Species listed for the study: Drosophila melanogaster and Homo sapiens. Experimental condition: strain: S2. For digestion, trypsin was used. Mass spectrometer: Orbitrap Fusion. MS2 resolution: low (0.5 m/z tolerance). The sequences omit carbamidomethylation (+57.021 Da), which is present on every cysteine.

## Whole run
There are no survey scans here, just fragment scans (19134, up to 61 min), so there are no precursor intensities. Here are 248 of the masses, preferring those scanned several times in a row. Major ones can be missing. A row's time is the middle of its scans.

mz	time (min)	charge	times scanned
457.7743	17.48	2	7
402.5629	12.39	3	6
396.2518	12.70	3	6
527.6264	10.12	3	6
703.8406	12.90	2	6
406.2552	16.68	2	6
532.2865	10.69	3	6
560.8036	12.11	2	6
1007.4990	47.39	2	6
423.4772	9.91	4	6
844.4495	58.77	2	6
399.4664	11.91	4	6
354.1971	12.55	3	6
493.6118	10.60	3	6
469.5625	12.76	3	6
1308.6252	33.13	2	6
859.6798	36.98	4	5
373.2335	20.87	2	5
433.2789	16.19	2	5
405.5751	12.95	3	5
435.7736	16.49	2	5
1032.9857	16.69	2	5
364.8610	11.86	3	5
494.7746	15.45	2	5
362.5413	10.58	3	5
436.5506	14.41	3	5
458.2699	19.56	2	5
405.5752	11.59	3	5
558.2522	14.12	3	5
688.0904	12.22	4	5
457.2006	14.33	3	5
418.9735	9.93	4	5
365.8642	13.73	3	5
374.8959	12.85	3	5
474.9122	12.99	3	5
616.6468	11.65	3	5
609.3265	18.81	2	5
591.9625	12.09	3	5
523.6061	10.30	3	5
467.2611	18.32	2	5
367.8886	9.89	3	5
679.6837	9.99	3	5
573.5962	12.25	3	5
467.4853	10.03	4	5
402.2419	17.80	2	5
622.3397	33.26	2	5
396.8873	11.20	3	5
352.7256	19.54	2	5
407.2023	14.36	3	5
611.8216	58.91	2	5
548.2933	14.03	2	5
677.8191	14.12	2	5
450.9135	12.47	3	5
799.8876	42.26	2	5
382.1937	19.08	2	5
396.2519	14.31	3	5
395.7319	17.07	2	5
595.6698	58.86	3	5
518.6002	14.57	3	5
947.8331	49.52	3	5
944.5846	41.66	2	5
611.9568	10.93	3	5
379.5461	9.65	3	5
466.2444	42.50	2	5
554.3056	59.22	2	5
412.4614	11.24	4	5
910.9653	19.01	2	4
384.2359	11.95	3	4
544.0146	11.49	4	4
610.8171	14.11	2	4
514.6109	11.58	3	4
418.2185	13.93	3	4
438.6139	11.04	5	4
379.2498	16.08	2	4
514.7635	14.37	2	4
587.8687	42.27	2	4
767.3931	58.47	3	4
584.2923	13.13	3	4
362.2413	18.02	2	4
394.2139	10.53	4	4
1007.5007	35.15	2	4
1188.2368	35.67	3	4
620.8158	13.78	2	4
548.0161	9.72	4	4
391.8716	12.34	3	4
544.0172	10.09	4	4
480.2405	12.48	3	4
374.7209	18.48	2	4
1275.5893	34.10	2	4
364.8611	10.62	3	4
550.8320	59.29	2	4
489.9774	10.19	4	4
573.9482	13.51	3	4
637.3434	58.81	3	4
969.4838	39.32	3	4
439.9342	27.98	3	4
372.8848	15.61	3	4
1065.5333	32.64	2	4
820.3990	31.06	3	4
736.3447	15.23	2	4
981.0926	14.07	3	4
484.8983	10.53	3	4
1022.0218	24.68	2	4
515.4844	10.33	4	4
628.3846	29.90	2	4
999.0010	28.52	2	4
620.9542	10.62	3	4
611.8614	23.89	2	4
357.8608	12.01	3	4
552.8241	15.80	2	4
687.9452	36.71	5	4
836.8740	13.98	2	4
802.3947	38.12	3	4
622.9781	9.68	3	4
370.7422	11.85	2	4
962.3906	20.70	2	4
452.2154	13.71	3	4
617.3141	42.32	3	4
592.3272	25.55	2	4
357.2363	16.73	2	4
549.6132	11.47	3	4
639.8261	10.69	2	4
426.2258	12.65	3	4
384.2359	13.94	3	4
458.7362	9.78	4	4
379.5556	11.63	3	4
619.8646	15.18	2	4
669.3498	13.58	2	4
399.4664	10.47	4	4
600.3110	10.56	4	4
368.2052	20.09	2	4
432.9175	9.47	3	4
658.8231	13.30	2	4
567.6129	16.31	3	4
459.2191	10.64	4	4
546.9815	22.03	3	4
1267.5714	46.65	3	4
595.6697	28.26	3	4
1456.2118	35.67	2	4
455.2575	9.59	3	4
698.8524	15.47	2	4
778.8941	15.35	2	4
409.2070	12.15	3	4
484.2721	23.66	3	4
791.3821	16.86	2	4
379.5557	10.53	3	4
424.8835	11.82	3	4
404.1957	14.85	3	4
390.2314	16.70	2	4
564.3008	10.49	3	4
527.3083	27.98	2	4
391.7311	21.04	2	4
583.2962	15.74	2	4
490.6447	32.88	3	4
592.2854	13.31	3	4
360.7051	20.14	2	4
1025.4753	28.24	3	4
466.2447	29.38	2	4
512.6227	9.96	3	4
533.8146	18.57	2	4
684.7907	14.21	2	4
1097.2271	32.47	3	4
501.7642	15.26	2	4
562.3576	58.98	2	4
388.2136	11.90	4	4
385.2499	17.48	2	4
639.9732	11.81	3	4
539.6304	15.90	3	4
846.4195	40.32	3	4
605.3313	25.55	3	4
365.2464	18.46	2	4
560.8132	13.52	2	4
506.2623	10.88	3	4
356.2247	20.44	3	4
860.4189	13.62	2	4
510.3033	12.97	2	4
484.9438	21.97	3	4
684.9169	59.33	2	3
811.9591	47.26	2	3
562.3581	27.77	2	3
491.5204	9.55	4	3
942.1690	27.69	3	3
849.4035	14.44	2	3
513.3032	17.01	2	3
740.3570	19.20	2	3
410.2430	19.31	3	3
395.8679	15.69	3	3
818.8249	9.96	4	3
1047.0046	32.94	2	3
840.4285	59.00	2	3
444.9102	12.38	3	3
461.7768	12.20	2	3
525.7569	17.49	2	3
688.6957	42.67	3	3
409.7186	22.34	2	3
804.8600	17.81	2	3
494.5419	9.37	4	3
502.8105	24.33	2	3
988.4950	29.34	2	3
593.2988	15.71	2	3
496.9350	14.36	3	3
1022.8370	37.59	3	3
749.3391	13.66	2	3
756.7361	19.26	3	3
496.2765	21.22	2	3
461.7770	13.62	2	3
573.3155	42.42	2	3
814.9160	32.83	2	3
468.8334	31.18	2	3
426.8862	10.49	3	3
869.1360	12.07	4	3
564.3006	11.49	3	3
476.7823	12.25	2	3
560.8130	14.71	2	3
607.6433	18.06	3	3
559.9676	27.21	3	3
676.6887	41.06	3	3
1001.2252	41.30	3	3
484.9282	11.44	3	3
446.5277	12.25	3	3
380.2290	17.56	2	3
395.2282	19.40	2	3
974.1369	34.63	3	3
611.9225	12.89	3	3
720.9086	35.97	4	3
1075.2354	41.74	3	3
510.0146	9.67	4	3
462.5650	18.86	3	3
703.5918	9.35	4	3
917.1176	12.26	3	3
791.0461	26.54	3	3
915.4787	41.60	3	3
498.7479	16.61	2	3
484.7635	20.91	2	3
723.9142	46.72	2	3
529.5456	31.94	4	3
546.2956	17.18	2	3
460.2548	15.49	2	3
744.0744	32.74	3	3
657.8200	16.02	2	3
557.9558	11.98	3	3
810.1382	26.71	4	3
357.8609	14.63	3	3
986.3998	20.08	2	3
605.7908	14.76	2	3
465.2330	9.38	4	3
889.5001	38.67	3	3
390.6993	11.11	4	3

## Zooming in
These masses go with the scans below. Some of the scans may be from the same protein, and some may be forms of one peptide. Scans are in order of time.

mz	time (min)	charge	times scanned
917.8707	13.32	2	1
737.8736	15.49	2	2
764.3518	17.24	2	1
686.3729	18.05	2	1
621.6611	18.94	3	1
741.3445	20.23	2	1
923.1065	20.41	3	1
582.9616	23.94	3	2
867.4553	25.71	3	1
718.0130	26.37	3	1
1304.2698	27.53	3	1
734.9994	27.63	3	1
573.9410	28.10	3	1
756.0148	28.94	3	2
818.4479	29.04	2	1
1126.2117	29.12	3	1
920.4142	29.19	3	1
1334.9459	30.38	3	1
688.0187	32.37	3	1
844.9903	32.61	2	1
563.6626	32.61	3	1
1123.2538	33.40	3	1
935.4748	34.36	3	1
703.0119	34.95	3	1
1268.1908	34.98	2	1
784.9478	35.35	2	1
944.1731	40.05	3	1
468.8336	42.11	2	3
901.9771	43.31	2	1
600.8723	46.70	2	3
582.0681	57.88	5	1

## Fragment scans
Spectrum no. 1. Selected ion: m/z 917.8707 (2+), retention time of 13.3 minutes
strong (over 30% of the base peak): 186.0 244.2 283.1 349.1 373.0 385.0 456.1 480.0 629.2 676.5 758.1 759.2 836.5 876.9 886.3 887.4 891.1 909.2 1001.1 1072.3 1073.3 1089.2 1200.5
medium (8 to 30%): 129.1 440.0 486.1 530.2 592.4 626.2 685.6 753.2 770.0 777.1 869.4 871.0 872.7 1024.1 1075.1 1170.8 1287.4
Suggested sequence: GSQGM[Oxidation]ASGAADQYDMSSR
How sure: 99%
From: Signal recognition particle subunit SRP72 (Srp72, Q5BHY9)
Ions assigned:
y(3): 349.1
y(4): 480.0
y(6): 758.1
y(7): 886.3
y(8): 1001.1
y(9): 1072.3
y(11): 1200.5
y(12): 1287.4
y(14)²⁺: 753.2
y(7)-NH3: 869.4
b(6)-H2O: 530.2
precursor-H2O²⁺: 909.2
y(7)+i: 887.4
y(9)+i: 1073.3

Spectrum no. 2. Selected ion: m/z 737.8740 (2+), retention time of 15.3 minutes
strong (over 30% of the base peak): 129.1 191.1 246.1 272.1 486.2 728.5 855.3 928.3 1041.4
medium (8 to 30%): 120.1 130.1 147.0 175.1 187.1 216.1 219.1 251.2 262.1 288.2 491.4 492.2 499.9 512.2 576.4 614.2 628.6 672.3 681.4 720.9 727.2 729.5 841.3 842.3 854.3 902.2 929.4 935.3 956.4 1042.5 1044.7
Suggested sequence: AFSQLSNLQSHSR
How sure: 99%
From: Zinc finger protein squeeze (sqz, Q9VDZ3) (or a close relative)
Ions assigned:
y(1): 175.1
y(2): 262.1
y(4): 486.2
y(5): 614.2
y(6): 727.2
y(7): 841.3
y(8): 928.3
y(9): 1041.4
b(2): 219.1
b(3)-H2O: 288.2
a(2): 191.1
precursor-H2O²⁺: 728.5
F immonium: 120.1
y(8)+i: 929.4
y(9)+i: 1042.5

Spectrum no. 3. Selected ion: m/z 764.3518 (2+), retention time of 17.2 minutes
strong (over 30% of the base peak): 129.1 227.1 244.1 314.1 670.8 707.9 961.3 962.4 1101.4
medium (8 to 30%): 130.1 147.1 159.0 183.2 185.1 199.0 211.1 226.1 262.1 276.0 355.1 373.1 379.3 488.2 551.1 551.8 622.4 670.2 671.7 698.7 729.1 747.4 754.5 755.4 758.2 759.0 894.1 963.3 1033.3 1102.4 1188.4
Suggested sequence: IPESPCDQIDEPK
How sure: 99%
From: LD23835p (BubR1, Q7KN56)
Ions assigned:
y(1): 147.1
y(2): 244.1
y(3): 373.1
y(4): 488.2
y(6): 729.1
y(9): 1101.4
y(9)²⁺: 551.1
y(10): 1188.4
y(12)²⁺: 707.9
b(2): 211.1
y(1)-H2O: 129.1
y(2)-H2O: 226.1
y(2)-NH3: 227.1
y(3)-H2O: 355.1
a(2): 183.2
precursor-H2O²⁺: 755.4
y(9)+i: 1102.4

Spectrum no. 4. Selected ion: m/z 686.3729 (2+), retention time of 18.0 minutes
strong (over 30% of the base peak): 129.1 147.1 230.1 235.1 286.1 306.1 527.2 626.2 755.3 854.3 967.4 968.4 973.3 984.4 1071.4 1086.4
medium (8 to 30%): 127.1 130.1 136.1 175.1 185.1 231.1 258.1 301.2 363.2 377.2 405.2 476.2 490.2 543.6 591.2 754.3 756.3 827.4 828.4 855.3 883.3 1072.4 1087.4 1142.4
Suggested sequence: YAAVLVEVGGTHR
How sure: 99%
From: Retinoblastoma-binding protein 5 homolog (Rbbp5, Q9VPH8)
Ions assigned:
y(1): 175.1
y(5): 527.2
y(6): 626.2
y(7): 755.3
y(8): 854.3
y(9): 967.4
b(2): 235.1
b(3): 306.1
b(4): 405.2
b(8)-H2O: 827.4
a(4): 377.2
a(5): 490.2
y(7)+i: 756.3
y(8)+i: 855.3
y(9)+i: 968.4

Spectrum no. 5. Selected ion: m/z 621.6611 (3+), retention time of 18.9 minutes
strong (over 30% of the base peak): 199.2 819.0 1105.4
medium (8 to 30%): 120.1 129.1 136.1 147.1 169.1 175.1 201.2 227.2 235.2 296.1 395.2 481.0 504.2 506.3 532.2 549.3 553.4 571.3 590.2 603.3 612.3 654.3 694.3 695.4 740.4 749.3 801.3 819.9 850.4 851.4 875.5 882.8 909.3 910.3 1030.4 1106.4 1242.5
Suggested sequence: IISAHVHPVCSLSWTR
How sure: 99%
From: Retinoblastoma-binding protein 5 homolog (Rbbp5, Q9VPH8)
Ions assigned:
y(1): 175.1
y(4): 549.3
y(6): 749.3
y(7): 909.3
y(9): 1105.4
y(9)²⁺: 553.4
y(10): 1242.5
y(14)²⁺: 819.0
y(15)²⁺: 875.5
b(2): 227.2
y(4)-NH3: 532.2
b(3)-H2O: 296.1
b(5)-H2O: 504.2
b(6)-H2O: 603.3
a(2): 199.2
b(7)-H2O or y(12)²⁺: 740.4
y(7)+i: 910.3
y(9)+i: 1106.4

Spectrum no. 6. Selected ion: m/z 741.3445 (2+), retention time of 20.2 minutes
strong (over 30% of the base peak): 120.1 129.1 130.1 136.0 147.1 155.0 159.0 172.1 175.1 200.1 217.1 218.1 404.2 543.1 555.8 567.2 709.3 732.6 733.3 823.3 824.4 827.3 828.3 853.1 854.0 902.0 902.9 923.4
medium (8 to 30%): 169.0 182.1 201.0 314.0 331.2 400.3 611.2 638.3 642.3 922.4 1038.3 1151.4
Suggested sequence: QAMNDVNAAYWAK
How sure: 99%
From: Zinc finger protein squeeze (sqz, Q9VDZ3)
Ions assigned:
y(1): 147.1
y(3): 404.2
y(4): 567.2
y(5): 638.3
y(6): 709.3
y(7): 823.3
y(8): 922.4
y(10): 1151.4
b(3): 331.2
y(1)-H2O: 129.1
b(2)-H2O: 182.1
b(3)-NH3: 314.0
b(5)-NH3: 543.1
b(6)-NH3: 642.3
a(2): 172.1
b(2) or y(2)-H2O: 200.1
precursor-H2O²⁺: 732.6
precursor-NH3²⁺: 733.3
Y immonium: 136.0
W immonium: 159.0
y(7)+i: 824.4

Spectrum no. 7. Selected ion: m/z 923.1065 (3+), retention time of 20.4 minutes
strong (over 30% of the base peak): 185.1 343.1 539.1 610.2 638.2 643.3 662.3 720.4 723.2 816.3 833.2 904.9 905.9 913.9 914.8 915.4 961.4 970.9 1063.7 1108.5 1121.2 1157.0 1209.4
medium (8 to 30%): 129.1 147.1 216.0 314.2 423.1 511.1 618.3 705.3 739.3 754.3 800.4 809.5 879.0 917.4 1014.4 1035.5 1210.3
Suggested sequence: LAEAAAN[Deamidated]GEIPLEVHTESSNAGASSANR
How sure: 55%
Next best: LAEAAANGEIPLEVHTESSN[Deamidated]AGASSANR - 5%
From: Transcription factor cwo (cwo, Q9VGZ5), if the peptide is right
Ions assigned, assuming the first:
y(7): 662.3
y(18)²⁺: 913.9
y(19)²⁺: 970.9
y(20)²⁺: 1035.5
y(21)²⁺: 1063.7
y(22)²⁺: 1121.2
y(23)²⁺: 1157.0
b(2): 185.1
b(3): 314.2
b(16)²⁺: 809.5
b(19)²⁺: 961.4
b(23)-H2O²⁺: 1108.5

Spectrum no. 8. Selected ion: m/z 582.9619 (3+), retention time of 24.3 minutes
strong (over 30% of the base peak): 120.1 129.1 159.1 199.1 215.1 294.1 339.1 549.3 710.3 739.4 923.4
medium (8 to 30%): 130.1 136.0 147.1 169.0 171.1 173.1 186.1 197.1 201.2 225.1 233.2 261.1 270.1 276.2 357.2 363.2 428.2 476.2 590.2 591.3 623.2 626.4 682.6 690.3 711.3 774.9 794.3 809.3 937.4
Suggested sequence: TAPPELQGGWFTSDLK
How sure: 90%
From: Protein dispatched (disp, Q9VNJ5)
Ions assigned:
y(1): 147.1
y(6): 710.3
y(11)²⁺: 626.4
y(13)²⁺: 739.4
b(2): 173.1
b(3): 270.1
b(8): 794.3
y(1)-H2O: 129.1
y(3)-H2O: 357.2
F immonium: 120.1
W immonium: 159.1
y(6)+i: 711.3

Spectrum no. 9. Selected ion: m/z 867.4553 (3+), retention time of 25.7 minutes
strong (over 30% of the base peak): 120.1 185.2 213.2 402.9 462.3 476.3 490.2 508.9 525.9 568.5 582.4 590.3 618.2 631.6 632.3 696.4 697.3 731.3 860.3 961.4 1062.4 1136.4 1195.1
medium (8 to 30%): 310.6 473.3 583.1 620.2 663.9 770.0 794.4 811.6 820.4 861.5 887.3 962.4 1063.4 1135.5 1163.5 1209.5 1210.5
Suggested sequence: LVPNRHDIAFVEFTTELQSNAAK
How sure: 99%
From: U1 small nuclear ribonucleoprotein A (snf, P43332)
Ions assigned:
y(5): 490.2
y(6): 618.2
y(7): 731.3
y(8): 860.3
y(9): 961.4
y(10): 1062.4
y(11): 1209.5
y(21)²⁺: 1195.1
b(2): 213.2
b(8)²⁺: 473.3
b(9)²⁺: 508.9
b(10): 1163.5
b(10)²⁺: 582.4
b(11)²⁺: 632.3
b(12)²⁺: 696.4
b(13)²⁺: 770.0
b(14)²⁺: 820.4
b(14)-H2O²⁺: 811.6
a(2): 185.2
a(10): 1135.5
F immonium: 120.1
y(9)+i: 962.4
y(10)+i: 1063.4
y(11)+i: 1210.5

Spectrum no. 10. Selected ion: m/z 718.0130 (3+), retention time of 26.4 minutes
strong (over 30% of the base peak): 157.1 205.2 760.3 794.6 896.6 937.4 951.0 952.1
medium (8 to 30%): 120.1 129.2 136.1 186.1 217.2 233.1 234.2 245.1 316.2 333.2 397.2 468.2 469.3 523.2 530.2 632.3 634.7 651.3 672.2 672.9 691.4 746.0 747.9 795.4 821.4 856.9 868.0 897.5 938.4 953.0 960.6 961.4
Suggested sequence: TMQGFPFYDKPMQIAYSK
How sure: 99%
From: U1 small nuclear ribonucleoprotein A (snf, P43332)
Ions assigned:
y(2): 234.2
y(3): 397.2
y(4): 468.2
y(8): 937.4
y(11)²⁺: 672.2
y(12)²⁺: 746.0
y(13)²⁺: 794.6
y(13)³⁺: 530.2
y(14)²⁺: 868.0
y(15)²⁺: 896.6
b(2): 233.1
y(1)-H2O: 129.2
y(2)-NH3: 217.2
y(6)-H2O: 691.4
b(16)-H2O²⁺: 951.0
a(2): 205.2
a(3): 333.2
F immonium: 120.1
Y immonium: 136.1
y(8)+i: 938.4

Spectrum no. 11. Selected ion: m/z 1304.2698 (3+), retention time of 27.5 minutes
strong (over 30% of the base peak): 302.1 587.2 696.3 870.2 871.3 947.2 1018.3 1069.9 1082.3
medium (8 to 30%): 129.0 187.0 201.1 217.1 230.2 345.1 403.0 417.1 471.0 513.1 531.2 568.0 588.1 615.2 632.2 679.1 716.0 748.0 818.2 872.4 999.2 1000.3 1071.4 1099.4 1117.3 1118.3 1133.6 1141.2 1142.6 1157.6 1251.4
Suggested sequence: DADTQTDAEAVPLGNADKPITAEDLTSTAEPGENYYK
How sure: 90%
From: Geminin (geminin, Q7JX41)
Ions assigned:
y(4): 587.2
y(7): 870.2
y(8): 999.2
b(2): 187.0
b(3): 302.1
b(4): 403.0
b(5): 531.2
b(6): 632.2
b(8): 818.2
b(9): 947.2
b(10): 1018.3
b(11): 1117.3
y(1)-H2O: 129.0
b(5)-H2O: 513.1
b(6)-NH3: 615.2
b(10)-H2O: 1000.3
b(11)-H2O: 1099.4
y(7)+i: 871.3

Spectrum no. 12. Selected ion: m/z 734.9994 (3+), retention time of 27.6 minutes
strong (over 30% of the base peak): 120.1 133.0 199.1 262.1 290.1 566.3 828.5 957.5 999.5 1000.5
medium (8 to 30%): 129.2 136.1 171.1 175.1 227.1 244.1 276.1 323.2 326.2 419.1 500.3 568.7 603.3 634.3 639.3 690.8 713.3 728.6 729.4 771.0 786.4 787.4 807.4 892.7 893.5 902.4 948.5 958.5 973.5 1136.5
Suggested sequence: CEEEDCIMHPDALTILTR
How sure: 99%
From: RuvB-like helicase 2 (rept, Q9V3K3)
Ions assigned:
y(1): 175.1
y(2): 276.1
y(5): 603.3
y(7): 787.4
y(8): 902.4
y(9): 999.5
y(9)²⁺: 500.3
y(10): 1136.5
y(10)²⁺: 568.7
y(11)²⁺: 634.3
y(12)²⁺: 690.8
y(13)²⁺: 771.0
y(14)²⁺: 828.5
y(15)²⁺: 892.7
y(16)²⁺: 957.5
b(2): 290.1
b(3): 419.1
y(16)-H2O²⁺: 948.5
a(1): 133.0
a(2): 262.1
y(9)+i: 1000.5

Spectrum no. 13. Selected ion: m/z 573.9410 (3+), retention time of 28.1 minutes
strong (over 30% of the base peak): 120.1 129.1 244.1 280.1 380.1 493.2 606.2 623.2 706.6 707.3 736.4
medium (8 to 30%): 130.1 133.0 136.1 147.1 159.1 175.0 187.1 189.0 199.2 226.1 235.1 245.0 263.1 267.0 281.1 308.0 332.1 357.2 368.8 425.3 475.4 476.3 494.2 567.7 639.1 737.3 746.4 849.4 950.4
Suggested sequence: CFSDEMTLLEHIPK
How sure: 99%
From: Zinc finger protein squeeze (sqz, Q9VDZ3)
Ions assigned:
y(1): 147.1
y(2): 244.1
y(3): 357.2
y(4): 494.2
y(5): 623.2
y(6): 736.4
y(6)²⁺: 368.8
y(7): 849.4
y(7)²⁺: 425.3
y(8): 950.4
y(10)²⁺: 606.2
y(12)²⁺: 707.3
b(2): 308.0
b(5): 639.1
b(8)²⁺: 493.2
y(1)-H2O: 129.1
y(2)-H2O: 226.1
a(1): 133.0
a(2): 280.1
F immonium: 120.1
y(6)+i: 737.3

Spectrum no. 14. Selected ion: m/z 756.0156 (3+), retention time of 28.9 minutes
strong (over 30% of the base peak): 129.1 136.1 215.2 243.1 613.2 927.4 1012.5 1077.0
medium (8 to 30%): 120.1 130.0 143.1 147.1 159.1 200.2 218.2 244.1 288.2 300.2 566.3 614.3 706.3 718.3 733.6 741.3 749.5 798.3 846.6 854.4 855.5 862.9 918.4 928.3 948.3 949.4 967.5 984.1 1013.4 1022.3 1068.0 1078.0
Suggested sequence: IEGLEEEMDTMRQELDEAK
How sure: 99%
From: Geminin (geminin, Q7JX41)
Ions assigned:
y(1): 147.1
y(2): 218.2
y(5)²⁺: 288.2
y(13)²⁺: 798.3
y(14)²⁺: 862.9
y(15)²⁺: 927.4
y(16)²⁺: 984.1
y(17)²⁺: 1012.5
y(18)²⁺: 1077.0
b(2): 243.1
b(3): 300.2
b(14)²⁺: 846.6
y(1)-H2O: 129.1
y(2)-H2O: 200.2
y(15)-H2O²⁺: 918.4
y(18)-H2O²⁺: 1068.0
a(2): 215.2

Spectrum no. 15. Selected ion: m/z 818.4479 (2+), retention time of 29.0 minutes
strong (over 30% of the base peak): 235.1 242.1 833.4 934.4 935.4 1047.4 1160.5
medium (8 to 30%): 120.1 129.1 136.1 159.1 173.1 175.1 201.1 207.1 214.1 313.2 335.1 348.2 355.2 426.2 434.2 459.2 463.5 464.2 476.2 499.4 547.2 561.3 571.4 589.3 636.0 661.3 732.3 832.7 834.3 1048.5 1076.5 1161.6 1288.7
Suggested sequence: YAIQLITTANLVCR
How sure: 99%
From: RuvB-like helicase 2 (rept, Q9V3K3)
Ions assigned:
y(1): 175.1
y(2): 335.1
y(3): 434.2
y(4): 547.2
y(5): 661.3
y(6): 732.3
y(7): 833.4
y(8): 934.4
y(9): 1047.4
y(10): 1160.5
y(11): 1288.7
b(2): 235.1
b(3): 348.2
b(4): 476.2
b(5): 589.3
y(11)-H2O²⁺: 636.0
b(4)-NH3: 459.2
b(5)-H2O: 571.4
a(2): 207.1
a(5): 561.3
y(7)+i: 834.3
y(8)+i: 935.4
y(9)+i: 1048.5
y(10)+i: 1161.6

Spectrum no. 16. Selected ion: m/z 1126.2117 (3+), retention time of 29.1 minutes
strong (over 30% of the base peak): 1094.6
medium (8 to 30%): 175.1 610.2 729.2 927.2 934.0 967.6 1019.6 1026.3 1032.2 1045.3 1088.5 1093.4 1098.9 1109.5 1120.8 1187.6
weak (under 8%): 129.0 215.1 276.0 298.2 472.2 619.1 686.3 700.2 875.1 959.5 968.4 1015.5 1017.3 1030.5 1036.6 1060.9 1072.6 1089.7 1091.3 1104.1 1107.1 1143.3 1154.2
Suggested sequence: unknown

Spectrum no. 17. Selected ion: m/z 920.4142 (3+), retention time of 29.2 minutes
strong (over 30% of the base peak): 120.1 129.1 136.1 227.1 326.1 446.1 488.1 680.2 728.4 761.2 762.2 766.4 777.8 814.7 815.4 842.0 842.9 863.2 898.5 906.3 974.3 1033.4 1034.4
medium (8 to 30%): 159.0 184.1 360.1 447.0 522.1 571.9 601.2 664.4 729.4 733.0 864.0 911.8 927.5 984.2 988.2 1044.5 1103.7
Suggested sequence: EVPEVPEDTYEQYFNSACIQANR
How sure: 90%
From: Signal recognition particle subunit SRP72 (Srp72, Q5BHY9)
Ions assigned:
y(3): 360.1
y(4): 488.1
y(5): 601.2
y(6): 761.2
y(9): 1033.4
y(18)²⁺: 1103.7
b(3): 326.1
b(15)-H2O²⁺: 911.8
F immonium: 120.1
Y immonium: 136.1
y(9)+i: 1034.4

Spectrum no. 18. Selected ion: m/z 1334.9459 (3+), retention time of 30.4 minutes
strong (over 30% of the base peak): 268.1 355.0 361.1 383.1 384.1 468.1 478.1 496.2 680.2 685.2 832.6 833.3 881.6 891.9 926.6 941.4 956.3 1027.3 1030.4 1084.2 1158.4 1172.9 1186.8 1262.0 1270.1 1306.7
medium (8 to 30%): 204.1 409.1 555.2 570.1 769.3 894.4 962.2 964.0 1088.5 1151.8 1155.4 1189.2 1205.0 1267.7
Suggested sequence: no reliable match

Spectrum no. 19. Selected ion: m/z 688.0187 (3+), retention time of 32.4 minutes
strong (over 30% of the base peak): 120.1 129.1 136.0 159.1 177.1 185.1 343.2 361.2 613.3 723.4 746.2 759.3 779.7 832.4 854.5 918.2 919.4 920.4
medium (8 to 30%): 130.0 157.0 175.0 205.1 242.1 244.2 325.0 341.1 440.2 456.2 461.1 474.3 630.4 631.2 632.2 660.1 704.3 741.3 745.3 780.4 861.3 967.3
Suggested sequence: ALMLTDLTTLAGDDTAANVR
How sure: 90%
From: deoxyribose-phosphate aldolase (Dera, Q7K209)
Ions assigned:
y(1): 175.0
y(7): 746.2
y(8): 861.3
y(9): 918.2
b(2): 185.1
a(2) or y(1)-H2O: 157.0

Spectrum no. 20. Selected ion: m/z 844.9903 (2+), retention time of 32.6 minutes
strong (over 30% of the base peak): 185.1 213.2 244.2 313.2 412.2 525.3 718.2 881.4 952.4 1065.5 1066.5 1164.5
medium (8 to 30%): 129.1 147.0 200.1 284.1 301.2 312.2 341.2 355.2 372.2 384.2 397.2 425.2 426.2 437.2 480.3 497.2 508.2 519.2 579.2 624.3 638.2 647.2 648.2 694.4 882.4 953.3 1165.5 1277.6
Suggested sequence: VLAQLVIAYAQFQPK
How sure: 99%
From: Signal recognition particle subunit SRP72 (Srp72, Q5BHY9)
Ions assigned:
y(1): 147.0
y(2): 244.2
y(3): 372.2
y(4): 519.2
y(5): 647.2
y(6): 718.2
y(7): 881.4
y(8): 952.4
y(9): 1065.5
y(10): 1164.5
y(11): 1277.6
b(2): 213.2
b(3): 284.1
b(4): 412.2
b(5): 525.3
b(6): 624.3
y(1)-H2O: 129.1
y(3)-NH3: 355.2
b(5)-NH3: 508.2
a(2): 185.1
a(4): 384.2
a(5): 497.2
y(7)+i: 882.4
y(8)+i: 953.3
y(9)+i: 1066.5
y(10)+i: 1165.5

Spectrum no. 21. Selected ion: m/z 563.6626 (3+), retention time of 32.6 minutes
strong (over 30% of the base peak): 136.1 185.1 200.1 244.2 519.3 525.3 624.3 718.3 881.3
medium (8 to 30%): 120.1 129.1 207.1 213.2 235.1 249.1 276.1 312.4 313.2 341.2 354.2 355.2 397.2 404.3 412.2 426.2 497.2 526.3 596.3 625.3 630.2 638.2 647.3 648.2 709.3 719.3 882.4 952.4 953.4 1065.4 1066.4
The same neutral mass as scan 20, in a different charge state and at about the same time. The peaks in common include scan 20's b(6), y(2), y(4), y(5), y(6), y(7), y(8) and y(9).
Suggested sequence: VLAQLVIAYAQFQPK
How sure: 99%
From: Signal recognition particle subunit SRP72 (Srp72, Q5BHY9)
Ions assigned:
y(2): 244.2
y(4): 519.3
y(5): 647.3
y(6): 718.3
y(7): 881.3
y(8): 952.4
y(9): 1065.4
b(2): 213.2
b(4): 412.2
b(5): 525.3
b(6): 624.3
y(1)-H2O: 129.1
y(3)-H2O: 354.2
y(3)-NH3: 355.2
y(5)-NH3: 630.2
a(2): 185.1
a(5): 497.2
F immonium: 120.1
Y immonium: 136.1
b(5)+i: 526.3
b(6)+i: 625.3
y(5)+i: 648.2
y(6)+i: 719.3
y(7)+i: 882.4
y(8)+i: 953.4

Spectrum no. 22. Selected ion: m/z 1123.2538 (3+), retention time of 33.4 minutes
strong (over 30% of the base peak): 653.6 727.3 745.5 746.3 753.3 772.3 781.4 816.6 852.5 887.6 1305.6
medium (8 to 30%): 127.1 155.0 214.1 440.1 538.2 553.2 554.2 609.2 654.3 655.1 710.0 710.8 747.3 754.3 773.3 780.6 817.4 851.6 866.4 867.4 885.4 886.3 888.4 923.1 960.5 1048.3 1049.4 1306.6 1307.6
Suggested sequence: GPPGSAAAYLYQQNAAAAAAAFPTQLISLHQIR
How sure: 90%
From: Zinc finger protein squeeze (sqz, Q9VDZ3)
Ions assigned:
y(4): 553.2
y(6): 753.3
y(7): 866.4
y(11): 1305.6
y(11)²⁺: 653.6
y(12)²⁺: 727.3
b(2): 155.0
b(7): 538.2
b(8): 609.2
b(9): 772.3
b(10): 885.4
b(11): 1048.3
b(14)²⁺: 710.0
b(15)²⁺: 745.5
b(17)²⁺: 816.6
b(18)²⁺: 851.6
b(19)²⁺: 887.6
b(20)²⁺: 923.1
a(2): 127.1
b(9)+i: 773.3
y(11)+i: 1306.6

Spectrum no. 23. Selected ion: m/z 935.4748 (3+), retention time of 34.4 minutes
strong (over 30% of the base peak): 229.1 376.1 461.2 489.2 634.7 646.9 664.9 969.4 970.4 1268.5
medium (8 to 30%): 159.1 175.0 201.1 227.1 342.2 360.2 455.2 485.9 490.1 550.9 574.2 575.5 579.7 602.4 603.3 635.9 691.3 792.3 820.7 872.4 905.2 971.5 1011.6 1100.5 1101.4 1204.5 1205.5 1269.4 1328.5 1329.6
Suggested sequence: NDKTFWLTTNAAIPMMPVENIEIR
How sure: 90%
From: Collagen alpha-1(IV) chain (Col4a1, P08120)
Ions assigned:
y(1): 175.0
y(7): 872.4
y(8): 969.4
y(9): 1100.5
y(9)²⁺: 550.9
y(11): 1328.5
y(11)²⁺: 664.9
b(7): 905.2
b(11)²⁺: 646.9
b(10)-NH3: 1204.5
b(6) or y(14)²⁺: 792.3
W immonium: 159.1
y(8)+i: 970.4
y(9)+i: 1101.4
b(10)-NH3+i: 1205.5
y(11)+i: 1329.6

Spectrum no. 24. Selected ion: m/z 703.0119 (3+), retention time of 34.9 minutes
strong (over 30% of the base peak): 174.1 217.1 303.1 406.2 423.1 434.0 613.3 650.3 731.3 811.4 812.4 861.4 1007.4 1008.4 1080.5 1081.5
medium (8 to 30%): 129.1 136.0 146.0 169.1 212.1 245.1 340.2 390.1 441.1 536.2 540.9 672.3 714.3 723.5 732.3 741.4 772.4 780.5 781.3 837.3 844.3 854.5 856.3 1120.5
Suggested sequence: [Acetyl]-MEMLPNQTIYINNLNEK
How sure: 99%
From: U1 small nuclear ribonucleoprotein A (snf, P43332)
Ions assigned:
y(3): 390.1
y(6): 731.3
y(7): 844.3
y(7)²⁺: 423.1
y(8): 1007.4
y(9): 1120.5
y(13)²⁺: 781.3
y(14)²⁺: 837.3
b(1): 174.1
b(2): 303.1
b(3): 434.0
y(1)-H2O: 129.1
y(6)-NH3: 714.3
y(12)-H2O²⁺: 723.5
a(1): 146.0
a(3): 406.2
Y immonium: 136.0
y(8)+i: 1008.4

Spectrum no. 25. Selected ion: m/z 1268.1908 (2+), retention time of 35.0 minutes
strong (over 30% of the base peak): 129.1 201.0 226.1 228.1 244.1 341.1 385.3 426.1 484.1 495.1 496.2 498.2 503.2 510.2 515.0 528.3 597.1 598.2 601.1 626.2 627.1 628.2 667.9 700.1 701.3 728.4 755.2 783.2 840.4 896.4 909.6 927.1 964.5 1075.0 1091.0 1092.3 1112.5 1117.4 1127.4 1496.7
Suggested sequence: LQVGEVVTTIPTIGFNVEQVTYK
How sure: 90%
From: ADP-ribosylation factor-like protein 1 (Arl1, P25160)
Ions assigned:
y(4): 510.2
y(9): 1127.4
y(12)²⁺: 700.1
b(3): 341.1
b(6): 626.2
y(1)-H2O: 129.1
b(9)-H2O: 909.6

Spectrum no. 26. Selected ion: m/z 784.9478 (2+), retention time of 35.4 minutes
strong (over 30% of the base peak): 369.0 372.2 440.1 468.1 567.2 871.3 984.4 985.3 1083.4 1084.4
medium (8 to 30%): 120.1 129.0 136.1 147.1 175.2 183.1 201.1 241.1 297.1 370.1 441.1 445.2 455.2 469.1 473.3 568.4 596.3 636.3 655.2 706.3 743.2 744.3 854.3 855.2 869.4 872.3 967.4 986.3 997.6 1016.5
Suggested sequence: EEELAGAILVVLANK
How sure: 90%
From: ADP-ribosylation factor-like protein 1 (Arl1, P25160)
Ions assigned:
y(1): 147.1
y(4): 445.2
y(8): 869.4
y(10): 997.6
y(1)-H2O: 129.0
b(2)-H2O: 241.1
a(4): 473.3

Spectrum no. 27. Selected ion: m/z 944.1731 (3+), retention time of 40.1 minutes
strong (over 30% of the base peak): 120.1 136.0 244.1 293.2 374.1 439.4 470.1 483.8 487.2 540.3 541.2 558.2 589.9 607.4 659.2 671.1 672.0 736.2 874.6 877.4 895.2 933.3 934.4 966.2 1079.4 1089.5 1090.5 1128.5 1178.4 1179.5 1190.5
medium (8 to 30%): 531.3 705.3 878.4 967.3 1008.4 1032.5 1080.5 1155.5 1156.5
Suggested sequence: DRPEGSPNLLVYEVATGVEVFAIVQK
How sure: 99%
From: Eukaryotic translation initiation factor 2A (eIF2A, Q9VNX8)
Ions assigned:
y(3): 374.1
y(4): 487.2
y(5): 558.2
y(6): 705.3
y(8): 933.3
y(9): 1032.5
y(10): 1089.5
y(11): 1190.5
b(9): 966.2
b(9)²⁺: 483.8
b(10): 1079.4
b(10)²⁺: 540.3
b(11): 1178.4
b(11)²⁺: 589.9
b(12)²⁺: 671.1
b(13)²⁺: 736.2
b(10)-H2O²⁺: 531.3
y(4)²⁺ or a(2): 244.1
y(4)-NH3 or a(4): 470.1
F immonium: 120.1
Y immonium: 136.0
b(9)+i: 967.3
b(10)+i: 1080.5
y(10)+i: 1090.5
b(11)+i: 1179.5

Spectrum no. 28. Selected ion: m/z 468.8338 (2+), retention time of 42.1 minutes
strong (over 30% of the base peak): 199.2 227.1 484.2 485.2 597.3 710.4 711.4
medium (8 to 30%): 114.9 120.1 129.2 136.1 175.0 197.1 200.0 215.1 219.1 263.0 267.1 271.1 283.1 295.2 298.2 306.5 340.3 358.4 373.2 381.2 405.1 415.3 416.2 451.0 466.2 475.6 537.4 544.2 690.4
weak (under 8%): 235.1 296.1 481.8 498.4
Suggested sequence: unassigned

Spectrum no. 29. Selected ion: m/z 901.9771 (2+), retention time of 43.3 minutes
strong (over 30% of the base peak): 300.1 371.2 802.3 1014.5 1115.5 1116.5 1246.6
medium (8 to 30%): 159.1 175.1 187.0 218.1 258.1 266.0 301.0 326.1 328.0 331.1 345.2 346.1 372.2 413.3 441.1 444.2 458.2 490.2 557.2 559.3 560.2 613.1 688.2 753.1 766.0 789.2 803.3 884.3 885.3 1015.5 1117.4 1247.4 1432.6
Suggested sequence: DAIAWMTLVNETLGIR
How sure: 99%
From: deoxyribose-phosphate aldolase (Dera, Q7K209)
Ions assigned:
y(1): 175.1
y(3): 345.2
y(4): 458.2
y(5): 559.3
y(7): 802.3
y(9): 1014.5
y(10): 1115.5
y(11): 1246.6
y(12): 1432.6
b(2): 187.0
b(3): 300.1
b(4): 371.2
b(5): 557.2
b(7): 789.2
y(3)-NH3: 328.0
y(4)-NH3: 441.1
b(8)-H2O: 884.3
b(6) or y(6): 688.2
b(4)+i: 372.2
y(7)+i: 803.3
y(9)+i: 1015.5
y(10)+i: 1116.5
y(11)+i: 1247.4

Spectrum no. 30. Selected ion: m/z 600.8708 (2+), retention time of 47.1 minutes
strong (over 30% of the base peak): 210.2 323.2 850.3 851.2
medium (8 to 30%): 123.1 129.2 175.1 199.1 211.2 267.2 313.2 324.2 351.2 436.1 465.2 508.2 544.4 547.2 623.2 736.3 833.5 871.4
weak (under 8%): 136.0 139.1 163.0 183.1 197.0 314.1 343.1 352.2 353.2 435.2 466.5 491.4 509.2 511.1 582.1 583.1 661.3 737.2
Suggested sequence: unassigned

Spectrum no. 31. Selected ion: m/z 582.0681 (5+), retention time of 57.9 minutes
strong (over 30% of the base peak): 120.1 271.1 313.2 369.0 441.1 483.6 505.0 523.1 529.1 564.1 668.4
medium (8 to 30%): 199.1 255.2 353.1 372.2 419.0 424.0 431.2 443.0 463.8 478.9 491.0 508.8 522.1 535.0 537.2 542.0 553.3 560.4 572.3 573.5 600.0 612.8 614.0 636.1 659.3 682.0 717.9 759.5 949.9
Suggested sequence: not identified

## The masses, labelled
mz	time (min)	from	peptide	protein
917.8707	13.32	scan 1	GSQGM[Oxidation]ASGAADQYDMSSR	Srp72
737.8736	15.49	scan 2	AFSQLSNLQSHSR	sqz (or a close relative)
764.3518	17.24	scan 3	IPESPCDQIDEPK	BubR1
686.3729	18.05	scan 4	YAAVLVEVGGTHR	Rbbp5
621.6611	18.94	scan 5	IISAHVHPVCSLSWTR	Rbbp5
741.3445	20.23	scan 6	QAMNDVNAAYWAK	sqz
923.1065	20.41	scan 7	LAEAAAN[Deamidated]GEIPLEVHTESSNAGASSANR (uncertain)	cwo, if the peptide is right
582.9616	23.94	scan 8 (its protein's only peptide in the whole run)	TAPPELQGGWFTSDLK	disp (rests on one peptide)
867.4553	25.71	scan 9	LVPNRHDIAFVEFTTELQSNAAK	snf
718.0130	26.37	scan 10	TMQGFPFYDKPMQIAYSK	snf
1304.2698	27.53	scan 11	DADTQTDAEAVPLGNADKPITAEDLTSTAEPGENYYK	geminin
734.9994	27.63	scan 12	CEEEDCIMHPDALTILTR	rept
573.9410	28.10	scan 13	CFSDEMTLLEHIPK	sqz
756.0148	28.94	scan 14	IEGLEEEMDTMRQELDEAK	geminin
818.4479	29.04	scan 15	YAIQLITTANLVCR	rept
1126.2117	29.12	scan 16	unlabelled	-
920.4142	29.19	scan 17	EVPEVPEDTYEQYFNSACIQANR	Srp72
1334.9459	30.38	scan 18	unlabelled	-
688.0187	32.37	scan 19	ALMLTDLTTLAGDDTAANVR	Dera
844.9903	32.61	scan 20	VLAQLVIAYAQFQPK	Srp72
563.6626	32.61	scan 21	VLAQLVIAYAQFQPK	Srp72
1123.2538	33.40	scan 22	GPPGSAAAYLYQQNAAAAAAAFPTQLISLHQIR	sqz
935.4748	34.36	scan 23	NDKTFWLTTNAAIPMMPVENIEIR	Col4a1
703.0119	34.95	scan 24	[Acetyl]-MEMLPNQTIYINNLNEK	snf
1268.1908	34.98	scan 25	LQVGEVVTTIPTIGFNVEQVTYK	Arl1
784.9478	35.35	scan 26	EEELAGAILVVLANK	Arl1
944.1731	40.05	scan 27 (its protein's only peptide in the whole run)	DRPEGSPNLLVYEVATGVEVFAIVQK	eIF2A (rests on one peptide)
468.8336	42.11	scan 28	unlabelled	-
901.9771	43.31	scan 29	DAIAWMTLVNETLGIR	Dera
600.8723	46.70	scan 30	unlabelled	-
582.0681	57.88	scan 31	unlabelled	-

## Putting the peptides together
- Scans 1, 17, 20 and 21: 3 peptides of Signal recognition particle subunit SRP72 (Srp72, Q5BHY9). These scans cover residues 164-186, 477-491 and 596-613 of its 650 residues.
- Scans 2, 6, 13 and 22: 4 peptides of Zinc finger protein squeeze (sqz, Q9VDZ3). These scans cover residues 224-236, 252-265, 331-343 and 471-503 of its 535 residues. 1 of the peptides could also come from a close relative.
- Scans 4 and 5: 2 peptides of Retinoblastoma-binding protein 5 homolog (Rbbp5, Q9VPH8). These scans cover residues 61-76 and 130-142 of its 489 residues.
- Scans 9, 10 and 24: 3 peptides of U1 small nuclear ribonucleoprotein A (snf, P43332). These scans cover residues 1-17, 68-85 and 173-195 of its 216 residues.
- Scans 11 and 14: 2 peptides of Geminin (geminin, Q7JX41). These scans cover residues 83-119 and 143-161 of its 192 residues.
- Scans 12 and 15: 2 peptides of RuvB-like helicase 2 (rept, Q9V3K3). These scans cover residues 371-388 and 397-410 of its 481 residues.
- Scans 19 and 29: 2 peptides of deoxyribose-phosphate aldolase (Dera, Q7K209). These scans cover residues 56-75 and 275-290 of its 347 residues.
- Scans 25 and 26: 2 peptides of ADP-ribosylation factor-like protein 1 (Arl1, P25160). These scans cover residues 36-58 and 112-126 of its 180 residues.